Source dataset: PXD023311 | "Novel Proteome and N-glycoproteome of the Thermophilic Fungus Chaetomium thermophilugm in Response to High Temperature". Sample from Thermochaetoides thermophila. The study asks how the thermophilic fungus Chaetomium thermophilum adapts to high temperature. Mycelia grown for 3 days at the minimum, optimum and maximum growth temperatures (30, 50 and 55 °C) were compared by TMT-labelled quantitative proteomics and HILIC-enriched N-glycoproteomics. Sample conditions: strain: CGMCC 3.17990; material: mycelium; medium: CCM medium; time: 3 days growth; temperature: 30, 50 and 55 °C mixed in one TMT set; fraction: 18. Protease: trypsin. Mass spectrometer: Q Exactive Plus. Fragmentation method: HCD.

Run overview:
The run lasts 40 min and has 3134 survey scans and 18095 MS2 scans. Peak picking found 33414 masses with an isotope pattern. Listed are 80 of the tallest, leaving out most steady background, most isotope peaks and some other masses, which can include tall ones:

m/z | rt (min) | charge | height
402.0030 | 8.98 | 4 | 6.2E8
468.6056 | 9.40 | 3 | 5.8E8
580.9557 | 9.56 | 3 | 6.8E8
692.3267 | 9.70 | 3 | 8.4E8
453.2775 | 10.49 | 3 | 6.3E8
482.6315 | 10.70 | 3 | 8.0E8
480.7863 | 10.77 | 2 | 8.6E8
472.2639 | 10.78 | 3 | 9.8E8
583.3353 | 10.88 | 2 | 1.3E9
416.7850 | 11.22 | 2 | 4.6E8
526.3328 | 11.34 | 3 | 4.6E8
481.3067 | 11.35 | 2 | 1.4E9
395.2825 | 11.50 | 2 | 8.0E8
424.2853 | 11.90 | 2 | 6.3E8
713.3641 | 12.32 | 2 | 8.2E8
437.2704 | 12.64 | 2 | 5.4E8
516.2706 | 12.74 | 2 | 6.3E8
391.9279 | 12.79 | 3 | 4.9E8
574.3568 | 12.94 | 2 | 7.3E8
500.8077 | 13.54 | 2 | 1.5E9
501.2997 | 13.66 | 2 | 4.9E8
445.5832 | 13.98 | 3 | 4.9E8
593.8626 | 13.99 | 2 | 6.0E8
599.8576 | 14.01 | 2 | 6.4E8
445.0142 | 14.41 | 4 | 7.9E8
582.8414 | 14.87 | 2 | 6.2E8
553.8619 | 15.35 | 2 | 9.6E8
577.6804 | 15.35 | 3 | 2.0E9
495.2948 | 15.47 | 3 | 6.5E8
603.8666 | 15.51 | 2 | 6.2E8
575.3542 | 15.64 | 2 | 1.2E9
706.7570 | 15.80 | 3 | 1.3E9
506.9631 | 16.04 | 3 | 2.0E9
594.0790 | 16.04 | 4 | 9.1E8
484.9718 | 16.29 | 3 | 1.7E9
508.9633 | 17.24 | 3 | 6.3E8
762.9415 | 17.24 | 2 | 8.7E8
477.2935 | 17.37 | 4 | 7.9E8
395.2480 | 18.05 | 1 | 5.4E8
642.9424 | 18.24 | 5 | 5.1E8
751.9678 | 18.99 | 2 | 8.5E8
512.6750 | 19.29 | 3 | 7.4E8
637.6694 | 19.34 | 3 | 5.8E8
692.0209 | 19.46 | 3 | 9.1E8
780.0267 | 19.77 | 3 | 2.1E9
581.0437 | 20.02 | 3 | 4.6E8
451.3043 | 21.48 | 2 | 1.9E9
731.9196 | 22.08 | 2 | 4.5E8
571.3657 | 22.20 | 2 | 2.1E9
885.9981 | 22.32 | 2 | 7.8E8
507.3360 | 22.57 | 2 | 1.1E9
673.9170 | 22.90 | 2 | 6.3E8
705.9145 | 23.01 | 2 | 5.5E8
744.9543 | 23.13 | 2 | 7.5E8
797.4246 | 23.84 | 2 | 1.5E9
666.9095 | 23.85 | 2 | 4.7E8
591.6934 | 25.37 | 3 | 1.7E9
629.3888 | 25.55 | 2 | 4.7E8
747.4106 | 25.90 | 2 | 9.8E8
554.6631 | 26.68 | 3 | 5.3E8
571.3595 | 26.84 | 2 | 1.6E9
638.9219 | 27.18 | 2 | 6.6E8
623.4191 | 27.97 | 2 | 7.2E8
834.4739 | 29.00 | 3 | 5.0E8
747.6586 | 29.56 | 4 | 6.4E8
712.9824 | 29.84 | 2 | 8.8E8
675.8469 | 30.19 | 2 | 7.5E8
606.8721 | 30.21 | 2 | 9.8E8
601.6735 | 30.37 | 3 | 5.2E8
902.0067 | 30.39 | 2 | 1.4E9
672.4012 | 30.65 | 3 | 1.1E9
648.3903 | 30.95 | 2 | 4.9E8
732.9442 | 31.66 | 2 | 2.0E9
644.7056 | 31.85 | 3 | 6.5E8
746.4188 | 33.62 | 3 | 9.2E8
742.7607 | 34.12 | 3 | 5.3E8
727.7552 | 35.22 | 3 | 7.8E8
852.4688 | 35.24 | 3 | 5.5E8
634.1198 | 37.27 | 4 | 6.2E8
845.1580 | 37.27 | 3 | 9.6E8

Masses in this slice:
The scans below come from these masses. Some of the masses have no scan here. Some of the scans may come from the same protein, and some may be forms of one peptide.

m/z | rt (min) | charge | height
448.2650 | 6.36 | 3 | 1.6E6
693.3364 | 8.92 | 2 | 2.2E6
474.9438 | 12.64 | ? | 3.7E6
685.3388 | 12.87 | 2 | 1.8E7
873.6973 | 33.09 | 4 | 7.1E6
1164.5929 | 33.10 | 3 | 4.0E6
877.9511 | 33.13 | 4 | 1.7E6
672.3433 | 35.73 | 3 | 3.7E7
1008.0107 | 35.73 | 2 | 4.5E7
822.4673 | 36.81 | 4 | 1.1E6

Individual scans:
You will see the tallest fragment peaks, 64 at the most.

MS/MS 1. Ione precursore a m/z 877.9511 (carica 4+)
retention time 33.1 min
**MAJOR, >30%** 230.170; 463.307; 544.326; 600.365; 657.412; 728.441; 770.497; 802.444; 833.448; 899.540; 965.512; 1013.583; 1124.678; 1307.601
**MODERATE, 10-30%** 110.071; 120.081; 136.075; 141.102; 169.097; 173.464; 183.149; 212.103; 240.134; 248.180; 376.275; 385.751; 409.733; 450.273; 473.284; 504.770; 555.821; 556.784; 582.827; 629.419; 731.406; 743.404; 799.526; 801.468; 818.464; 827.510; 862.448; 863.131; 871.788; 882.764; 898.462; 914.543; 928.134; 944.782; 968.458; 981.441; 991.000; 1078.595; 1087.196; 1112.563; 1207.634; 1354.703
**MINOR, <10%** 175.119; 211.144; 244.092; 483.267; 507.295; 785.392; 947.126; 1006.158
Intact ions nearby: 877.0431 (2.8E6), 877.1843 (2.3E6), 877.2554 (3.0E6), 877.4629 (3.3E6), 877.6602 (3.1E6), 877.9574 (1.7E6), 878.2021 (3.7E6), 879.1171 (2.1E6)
Peak labels: 110.071 imm. H, 120.081 imm. F, 136.075 imm. Y, 230.170 intact tag, 244.092 internal-EN, 376.275 y1, 463.307 y2, 544.326 b3, 600.365 y3, 629.419 a4, 657.412 b4, 731.406 y4, 770.497 b5, 802.444 y5, 833.448 y12 2+, 899.540 b6, 965.512 y6, 991.000 y15 2+, 1013.583 b7, 1078.595 y7, 1207.634 y8, 1354.703 y9
Call: [+229.1629]-SLNILENP[+15.9949]AASGDGEEPTLFELYAMHSK[+229.1629] as its M+1 isotope
Match probability: 0.95
Close rivals: n/a
Protein: EDC4-like protein pdc1 beta-propeller domain-containing protein (CTHT_0007720, G0RYS4, Chaetomium thermophilum)

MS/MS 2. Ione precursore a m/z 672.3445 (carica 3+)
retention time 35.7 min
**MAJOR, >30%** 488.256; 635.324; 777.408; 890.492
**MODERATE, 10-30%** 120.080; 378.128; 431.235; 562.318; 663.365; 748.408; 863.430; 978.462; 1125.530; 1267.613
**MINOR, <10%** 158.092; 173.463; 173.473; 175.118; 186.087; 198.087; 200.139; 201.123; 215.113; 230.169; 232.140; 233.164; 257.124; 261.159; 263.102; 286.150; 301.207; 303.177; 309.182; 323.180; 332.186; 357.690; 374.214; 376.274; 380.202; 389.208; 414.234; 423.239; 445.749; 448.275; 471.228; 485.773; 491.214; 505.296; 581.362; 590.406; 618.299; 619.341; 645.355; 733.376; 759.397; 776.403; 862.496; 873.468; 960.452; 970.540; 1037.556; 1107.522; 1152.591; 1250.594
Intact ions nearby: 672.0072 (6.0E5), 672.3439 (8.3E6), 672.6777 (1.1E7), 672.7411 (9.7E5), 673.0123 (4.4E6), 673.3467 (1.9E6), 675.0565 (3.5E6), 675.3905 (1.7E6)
Peak labels: 120.080 imm. F, 158.092 y1-NH3, 175.118 y1, 186.087 internal-GGA, 215.113 y2-NH3, 230.169 intact tag, 232.140 y2, 233.164 internal-IF-CO, 257.124 internal-GGAA, 261.159 internal-IF, 263.102 internal-FD, 286.150 y3-NH3, 301.207 b1, 303.177 y3, 374.214 y4, 378.128 internal-FDD, 431.235 y5, 448.275 b2, 471.228 y6-NH3, 488.256 y6, 491.214 internal-IFDD, 505.296 b3, 562.318 b4, 618.299 y7-NH3, 635.324 y7, 645.355 b5-H2O, 663.365 b5, 748.408 y8, 759.397 b6-H2O, 777.408 b6, 862.496 a7, 863.430 y9, 873.468 b7-NH3, 890.492 b7, 960.452 y10-H2O, 978.462 y10, 1037.556 b8, 1107.522 y11-H2O, 1125.530 y11, 1152.591 b9, 1250.594 b10-NH3, 1267.613 b10
Call: [+229.1629]-AFGGTNIFDDLFGGAAGR
Match probability: 0.99
Close rivals: n/a
Protein: J domain-containing protein (CTHT_0065710, G0SGB3, Chaetomium thermophilum)

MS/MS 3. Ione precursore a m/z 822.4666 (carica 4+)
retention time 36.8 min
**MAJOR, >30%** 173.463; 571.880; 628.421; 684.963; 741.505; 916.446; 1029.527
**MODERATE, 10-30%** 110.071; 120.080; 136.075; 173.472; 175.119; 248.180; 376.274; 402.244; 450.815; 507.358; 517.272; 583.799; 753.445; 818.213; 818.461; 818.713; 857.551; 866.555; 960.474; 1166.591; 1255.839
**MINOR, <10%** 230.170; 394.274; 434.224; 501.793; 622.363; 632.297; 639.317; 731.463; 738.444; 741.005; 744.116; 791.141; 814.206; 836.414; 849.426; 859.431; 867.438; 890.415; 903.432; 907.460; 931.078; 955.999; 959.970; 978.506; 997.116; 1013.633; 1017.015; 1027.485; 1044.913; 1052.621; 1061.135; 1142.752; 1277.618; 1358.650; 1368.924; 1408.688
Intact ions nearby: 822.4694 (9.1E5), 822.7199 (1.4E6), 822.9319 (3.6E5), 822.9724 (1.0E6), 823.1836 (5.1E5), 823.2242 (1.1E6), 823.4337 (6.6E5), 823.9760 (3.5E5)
Peak labels: 110.071 imm. H, 120.080 imm. F, 136.075 imm. Y, 175.119 y1, 230.170 intact tag, 394.274 b3 2+, 402.244 y3, 450.815 b4 2+, 507.358 b5 2+, 517.272 y4, 571.880 b6 2+, 583.799 y10 2+, 628.421 b7 2+, 632.297 y5, 639.317 y11-NH3 2+, 684.963 b8 2+, 741.505 b9 2+, 753.445 b15 3+, 791.141 b16 3+, 818.213 parent-NH3 4+, 818.461 parent-NH3 4+ M+1, 818.713 parent-NH3 4+ M+2, 857.551 b11-H2O 2+, 859.431 y7, 866.555 b11 2+, 903.432 y15 2+, 916.446 y8, 931.078 b12-H2O 2+, 959.970 y16 2+, 960.474 y16 2+ M+1, 997.116 b13 2+, 1029.527 y9, 1052.621 b14-NH3 2+, 1061.135 b14 2+, 1142.752 b6, 1166.591 y10, 1255.839 b7, 1277.618 y11-NH3, 1368.924 b8, 1408.688 y12
Call: [+229.1629]-K[+229.1629]ISLLEIILYSFNQHIGNLDDQVR
Match probability: 0.99
Close rivals: n/a
Protein: EDC4-like protein pdc1 beta-propeller domain-containing protein (CTHT_0007720, G0RYS4, Chaetomium thermophilum)

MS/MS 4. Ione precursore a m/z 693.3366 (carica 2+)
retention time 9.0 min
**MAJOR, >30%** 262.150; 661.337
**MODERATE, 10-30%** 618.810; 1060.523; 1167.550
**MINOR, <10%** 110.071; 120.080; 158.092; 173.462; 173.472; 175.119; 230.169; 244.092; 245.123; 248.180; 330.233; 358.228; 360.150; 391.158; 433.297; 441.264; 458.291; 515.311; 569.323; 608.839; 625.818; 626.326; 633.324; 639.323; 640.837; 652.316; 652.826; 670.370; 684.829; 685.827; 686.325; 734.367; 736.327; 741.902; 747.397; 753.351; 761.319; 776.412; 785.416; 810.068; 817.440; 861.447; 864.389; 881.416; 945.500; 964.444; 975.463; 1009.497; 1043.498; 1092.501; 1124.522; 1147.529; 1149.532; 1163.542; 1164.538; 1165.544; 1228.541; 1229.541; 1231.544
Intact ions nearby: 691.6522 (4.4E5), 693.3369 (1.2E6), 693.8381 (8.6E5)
Peak labels: 120.080 imm. F, 158.092 y1-NH3, 175.119 y1, 230.169 intact tag, 245.123 y2-NH3, 262.150 y2, 330.233 a1, 358.228 b1, 360.150 y3-NH3, 391.158 internal-FQD, 441.264 b2-CH4SO, 569.323 b3-CH4SO, 633.324 b3, 661.337 parent-CH4SO 2+, 670.370 b4-CH4SO, 684.829 parent-NH3 2+, 734.367 b4, 736.327 y6-NH3, 753.351 y6, 817.440 b5-CH4SO, 864.389 y7-NH3, 881.416 y7, 945.500 b6-CH4SO, 964.444 y8-CH4SO, 1009.497 b6, 1060.523 b7-CH4SO, 1124.522 b7
Call: [+229.1629]-QM[+15.9949]QTFQDSR
Match probability: 0.99
Close rivals: n/a
Protein: EDC4-like protein pdc1 beta-propeller domain-containing protein (CTHT_0007720, G0RYS4, Chaetomium thermophilum)

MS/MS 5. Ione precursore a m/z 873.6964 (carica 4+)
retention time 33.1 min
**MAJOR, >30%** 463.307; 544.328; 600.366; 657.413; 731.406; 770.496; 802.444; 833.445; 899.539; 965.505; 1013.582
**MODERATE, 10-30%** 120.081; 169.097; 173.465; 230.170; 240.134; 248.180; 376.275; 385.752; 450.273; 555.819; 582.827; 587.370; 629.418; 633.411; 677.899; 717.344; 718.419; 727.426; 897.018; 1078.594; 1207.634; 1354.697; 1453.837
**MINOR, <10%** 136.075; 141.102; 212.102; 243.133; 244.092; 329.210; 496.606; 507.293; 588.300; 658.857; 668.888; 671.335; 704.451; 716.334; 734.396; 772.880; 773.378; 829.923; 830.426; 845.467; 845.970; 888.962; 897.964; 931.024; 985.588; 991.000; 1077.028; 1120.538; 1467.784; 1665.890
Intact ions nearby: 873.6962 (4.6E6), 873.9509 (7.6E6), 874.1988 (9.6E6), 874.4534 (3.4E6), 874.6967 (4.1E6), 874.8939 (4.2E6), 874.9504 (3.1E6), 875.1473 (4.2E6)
Peak labels: 120.081 imm. F, 136.075 imm. Y, 141.102 internal-PA-CO, 169.097 internal-PA, 212.102 internal-NP, 230.170 intact tag, 240.134 internal-PAA, 243.133 internal-LE, 244.092 internal-EN, 376.275 y1, 463.307 y2, 544.328 b3, 588.300 internal-PTLFE, 600.366 y3, 629.418 a4, 657.413 b4, 731.406 y4, 734.396 y10 2+, 770.496 b5, 802.444 y5, 833.445 y12 2+, 888.962 y13-H2O 2+, 897.964 y13 2+, 899.539 b6, 965.505 y6, 985.588 a7, 991.000 y15 2+, 1013.582 b7, 1077.028 y17 2+, 1078.594 y7, 1120.538 y18 2+, 1207.634 y8, 1354.697 y9, 1467.784 y10, 1665.890 y12
Call: [+229.1629]-SLNILENPAASGDGEEPTLFELYAMHSK[+229.1629]
Match probability: 0.99
Close rivals: n/a
Protein: EDC4-like protein pdc1 beta-propeller domain-containing protein (CTHT_0007720, G0RYS4, Chaetomium thermophilum)

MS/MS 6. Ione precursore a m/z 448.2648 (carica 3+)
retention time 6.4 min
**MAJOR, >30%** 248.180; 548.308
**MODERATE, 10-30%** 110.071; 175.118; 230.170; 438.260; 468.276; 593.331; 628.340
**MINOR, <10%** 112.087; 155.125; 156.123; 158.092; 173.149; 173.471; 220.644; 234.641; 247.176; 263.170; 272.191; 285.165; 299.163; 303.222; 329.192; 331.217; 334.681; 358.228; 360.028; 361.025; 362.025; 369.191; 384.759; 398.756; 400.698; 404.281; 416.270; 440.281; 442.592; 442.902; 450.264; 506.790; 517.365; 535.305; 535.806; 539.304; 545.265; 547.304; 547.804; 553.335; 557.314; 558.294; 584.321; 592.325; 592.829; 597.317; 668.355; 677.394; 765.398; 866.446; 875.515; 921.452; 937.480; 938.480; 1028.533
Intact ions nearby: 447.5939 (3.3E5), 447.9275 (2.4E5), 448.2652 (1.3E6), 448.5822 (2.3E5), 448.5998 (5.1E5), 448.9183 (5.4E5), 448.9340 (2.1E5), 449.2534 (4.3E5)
Peak labels: 110.071 imm. H, 112.087 imm. R-NH3, 158.092 y1-NH3, 175.118 y1, 230.170 intact tag, 234.641 b2 2+, 285.165 b3 2+, 303.222 a1, 331.217 b1, 438.260 y7 2+, 440.281 a2, 442.592 parent-NH3 3+, 450.264 b2-H2O, 468.276 b2, 506.790 y8 2+, 875.515 y7
Call: [+229.1629]-THTRRSLSR
Match probability: 0.30
Close rivals: n/a
Protein: Putative cytokinesis protein (CTHT_0006050, G0RYB0, Chaetomium thermophilum), if the peptide is right

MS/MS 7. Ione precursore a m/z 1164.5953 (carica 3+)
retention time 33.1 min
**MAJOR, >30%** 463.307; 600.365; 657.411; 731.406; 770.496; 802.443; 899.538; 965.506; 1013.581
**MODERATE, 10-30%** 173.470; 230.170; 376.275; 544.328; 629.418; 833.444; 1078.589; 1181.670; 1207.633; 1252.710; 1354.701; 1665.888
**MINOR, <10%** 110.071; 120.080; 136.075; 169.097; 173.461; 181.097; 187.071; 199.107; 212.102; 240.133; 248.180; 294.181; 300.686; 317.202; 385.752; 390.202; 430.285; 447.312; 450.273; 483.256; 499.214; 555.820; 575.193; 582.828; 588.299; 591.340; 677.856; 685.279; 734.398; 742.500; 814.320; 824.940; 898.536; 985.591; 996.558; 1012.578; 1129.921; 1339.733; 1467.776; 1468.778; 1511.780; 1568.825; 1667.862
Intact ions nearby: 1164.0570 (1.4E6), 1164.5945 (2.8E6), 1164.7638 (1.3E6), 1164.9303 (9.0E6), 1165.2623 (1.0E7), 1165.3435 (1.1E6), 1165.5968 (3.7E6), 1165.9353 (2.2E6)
The same neutral mass as scan 5, at another charge and at about the same time. Recurring here: scan 5's y6, y7, y8, y9, y10, y10 2+, y12 and y12 2+.
Peak labels: 110.071 imm. H, 120.080 imm. F, 136.075 imm. Y, 169.097 internal-PA, 181.097 internal-PT-H2O, 187.071 internal-GE, 199.107 internal-PT, 212.102 internal-NP, 230.170 intact tag, 240.133 internal-PAA, 300.686 y3 2+, 317.202 b1, 376.275 y1, 390.202 internal-LFE, 430.285 b2, 463.307 y2, 483.256 y6 2+, 499.214 internal-PAASGD, 544.328 b3, 588.299 internal-PTLFE, 600.365 y3, 629.418 a4, 657.411 b4, 677.856 y9 2+, 731.406 y4, 734.398 y10 2+, 742.500 a5, 770.496 b5, 802.443 y5, 824.940 y12-NH3 2+, 833.444 y12 2+, 899.538 b6, 965.506 y6, 985.591 a7, 996.558 b7-NH3, 1013.581 b7, 1078.589 y7, 1181.670 b9, 1207.633 y8, 1252.710 b10, 1339.733 b11, 1354.701 y9, 1467.776 y10, 1468.778 y10 M+1, 1511.780 b13, 1665.888 y12
Call: [+229.1629]-SLNILENPAASGDGEEPTLFELYAMHSK[+229.1629]
Match probability: 0.99
Close rivals: n/a
Protein: EDC4-like protein pdc1 beta-propeller domain-containing protein (CTHT_0007720, G0RYS4, Chaetomium thermophilum)

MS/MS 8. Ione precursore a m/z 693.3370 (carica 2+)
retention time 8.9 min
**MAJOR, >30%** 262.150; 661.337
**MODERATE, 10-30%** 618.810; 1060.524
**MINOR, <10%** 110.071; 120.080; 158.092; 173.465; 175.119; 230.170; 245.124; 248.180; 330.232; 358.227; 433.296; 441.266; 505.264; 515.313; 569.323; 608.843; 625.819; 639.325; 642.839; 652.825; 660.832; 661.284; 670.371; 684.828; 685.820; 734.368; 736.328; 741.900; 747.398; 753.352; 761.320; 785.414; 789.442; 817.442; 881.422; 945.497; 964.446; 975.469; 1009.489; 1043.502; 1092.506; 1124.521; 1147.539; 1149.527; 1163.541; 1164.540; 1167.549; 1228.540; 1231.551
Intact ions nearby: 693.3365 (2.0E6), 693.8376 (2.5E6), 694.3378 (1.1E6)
The same precursor as scan 4 and at about the same time. Recurring here: scan 4's b1, b4, b6, b7, y1, y2 and y6.
Peak labels: 120.080 imm. F, 158.092 y1-NH3, 175.119 y1, 230.170 intact tag, 245.124 y2-NH3, 262.150 y2, 330.232 a1, 358.227 b1, 441.266 b2-CH4SO, 505.264 b2, 569.323 b3-CH4SO, 661.337 parent-CH4SO 2+, 670.371 b4-CH4SO, 684.828 parent-NH3 2+, 734.368 b4, 736.328 y6-NH3, 753.352 y6, 817.442 b5-CH4SO, 881.422 b5, 945.497 b6-CH4SO, 964.446 y8-CH4SO, 1009.489 b6, 1060.524 b7-CH4SO, 1124.521 b7
Call: [+229.1629]-QM[+15.9949]QTFQDSR
Match probability: 0.99
Close rivals: n/a
Protein: EDC4-like protein pdc1 beta-propeller domain-containing protein (CTHT_0007720, G0RYS4, Chaetomium thermophilum)

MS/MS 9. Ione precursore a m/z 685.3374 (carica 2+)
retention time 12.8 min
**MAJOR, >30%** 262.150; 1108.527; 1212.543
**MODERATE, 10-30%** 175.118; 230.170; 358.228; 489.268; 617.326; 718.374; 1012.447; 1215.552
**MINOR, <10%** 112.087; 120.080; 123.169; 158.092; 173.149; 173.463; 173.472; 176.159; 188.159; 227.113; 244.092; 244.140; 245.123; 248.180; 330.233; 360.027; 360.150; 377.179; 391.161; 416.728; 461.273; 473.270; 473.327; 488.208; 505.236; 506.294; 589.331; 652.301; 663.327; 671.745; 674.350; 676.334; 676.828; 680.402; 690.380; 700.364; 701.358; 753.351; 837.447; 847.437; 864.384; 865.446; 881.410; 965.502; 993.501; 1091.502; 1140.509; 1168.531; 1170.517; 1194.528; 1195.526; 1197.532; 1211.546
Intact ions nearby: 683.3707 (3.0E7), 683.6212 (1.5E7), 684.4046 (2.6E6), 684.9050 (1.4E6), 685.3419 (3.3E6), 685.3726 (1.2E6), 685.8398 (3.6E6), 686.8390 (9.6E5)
Relative to scan 4, this peptide measures about 16.00 Da lighter. Recurring here: that scan's b1, y1, y2, y6 and y7. Moved by the same mass: scan 4's b3 to 617.326, b4 to 718.374, b6 to 993.501, b7 to 1108.527.
Peak labels: 112.087 imm. R-NH3, 120.080 imm. F, 158.092 y1-NH3, 175.118 y1, 230.170 intact tag, 244.092 internal-QD, 244.140 y2-H2O, 245.123 y2-NH3, 262.150 y2, 330.233 a1, 358.228 b1, 360.150 y3-NH3, 377.179 y3, 391.161 internal-FQD, 461.273 a2, 488.208 y4-NH3, 489.268 b2, 505.236 y4, 589.331 a3, 617.326 b3, 652.301 y5, 676.334 parent-H2O 2+, 676.828 parent-NH3 2+, 690.380 a4, 700.364 b4-H2O, 718.374 b4, 753.351 y6, 837.447 a5, 847.437 b5-H2O, 864.384 y7-NH3, 865.446 b5, 881.410 y7, 965.502 a6, 993.501 b6, 1012.447 y8, 1091.502 b7-NH3, 1108.527 b7
Call: [+229.1629]-QMQTFQDSR
Match probability: 0.99
Close rivals: n/a
Protein: EDC4-like protein pdc1 beta-propeller domain-containing protein (CTHT_0007720, G0RYS4, Chaetomium thermophilum)

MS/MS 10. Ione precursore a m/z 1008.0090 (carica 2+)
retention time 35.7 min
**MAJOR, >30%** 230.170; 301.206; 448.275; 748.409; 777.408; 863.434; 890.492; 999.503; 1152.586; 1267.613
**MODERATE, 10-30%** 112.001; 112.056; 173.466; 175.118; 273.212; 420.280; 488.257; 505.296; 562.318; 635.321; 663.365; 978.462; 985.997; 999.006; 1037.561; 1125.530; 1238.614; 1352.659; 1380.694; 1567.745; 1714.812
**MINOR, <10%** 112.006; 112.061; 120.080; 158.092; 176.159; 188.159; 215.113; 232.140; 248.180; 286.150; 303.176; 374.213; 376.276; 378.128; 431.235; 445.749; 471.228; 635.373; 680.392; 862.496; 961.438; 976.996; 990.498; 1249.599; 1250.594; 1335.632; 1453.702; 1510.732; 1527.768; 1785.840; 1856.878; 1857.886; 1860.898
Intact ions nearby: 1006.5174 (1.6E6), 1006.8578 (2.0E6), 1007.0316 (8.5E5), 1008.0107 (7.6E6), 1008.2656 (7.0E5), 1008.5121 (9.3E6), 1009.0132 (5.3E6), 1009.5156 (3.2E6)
The same neutral mass as scan 2, at another charge and at about the same time. Shared peaks include that scan's y4, y5, y6, y7, y8, y9, y10 and y11.
Peak labels: 120.080 imm. F, 158.092 y1-NH3, 175.118 y1, 215.113 y2-NH3, 230.170 intact tag, 232.140 y2, 273.212 a1, 286.150 y3-NH3, 301.206 b1, 303.176 y3, 374.213 y4, 378.128 internal-FDD, 420.280 a2, 431.235 y5, 448.275 b2, 471.228 y6-NH3, 488.257 y6, 505.296 b3, 562.318 b4, 635.321 y7, 635.373 a5, 663.365 b5, 748.409 y8, 777.408 b6, 862.496 a7, 863.434 y9, 890.492 b7, 961.438 y10-NH3, 978.462 y10, 999.006 parent-H2O 2+, 999.503 parent-NH3 2+, 1037.561 b8, 1125.530 y11, 1152.586 b9, 1238.614 y12, 1249.599 b10-H2O, 1250.594 b10-NH3, 1267.613 b10, 1335.632 y13-NH3, 1352.659 y13, 1380.694 b11, 1453.702 y14, 1510.732 y15, 1527.768 b12, 1567.745 y16, 1714.812 y17
Call: [+229.1629]-AFGGTNIFDDLFGGAAGR
Match probability: 0.99
Close rivals: n/a
Protein: J domain-containing protein (CTHT_0065710, G0SGB3, Chaetomium thermophilum)

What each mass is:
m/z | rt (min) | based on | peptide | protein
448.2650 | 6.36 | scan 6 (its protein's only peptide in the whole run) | [+229.1629]-THTRRSLSR (only a guess) | Putative cytokinesis protein (G0RYB0), if the peptide is right (rests on one peptide)
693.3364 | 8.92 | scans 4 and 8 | [+229.1629]-QM[+15.9949]QTFQDSR | EDC4-like protein pdc1 beta-propeller domain-containing protein (G0RYS4)
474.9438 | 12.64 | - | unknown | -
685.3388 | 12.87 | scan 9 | [+229.1629]-QMQTFQDSR | EDC4-like protein pdc1 beta-propeller domain-containing protein (G0RYS4)
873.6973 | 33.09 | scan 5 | [+229.1629]-SLNILENPAASGDGEEPTLFELYAMHSK[+229.1629] | EDC4-like protein pdc1 beta-propeller domain-containing protein (G0RYS4)
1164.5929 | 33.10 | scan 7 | [+229.1629]-SLNILENPAASGDGEEPTLFELYAMHSK[+229.1629] | EDC4-like protein pdc1 beta-propeller domain-containing protein (G0RYS4)
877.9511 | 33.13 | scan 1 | [+229.1629]-SLNILENP[+15.9949]AASGDGEEPTLFELYAMHSK[+229.1629] as its M+1 isotope | EDC4-like protein pdc1 beta-propeller domain-containing protein (G0RYS4)
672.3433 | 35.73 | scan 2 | [+229.1629]-AFGGTNIFDDLFGGAAGR | J domain-containing protein (G0SGB3)
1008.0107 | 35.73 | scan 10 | [+229.1629]-AFGGTNIFDDLFGGAAGR | J domain-containing protein (G0SGB3)
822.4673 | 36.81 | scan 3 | [+229.1629]-K[+229.1629]ISLLEIILYSFNQHIGNLDDQVR | EDC4-like protein pdc1 beta-propeller domain-containing protein (G0RYS4)

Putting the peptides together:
- Scans 1, 3, 4, 5, 7, 8 and 9: 3 peptides of EDC4-like protein pdc1 beta-propeller domain-containing protein (CTHT_0007720, G0RYS4, Chaetomium thermophilum). These scans cover residues 936-963, 1198-1206 and 1568-1591 of its 1659 residues.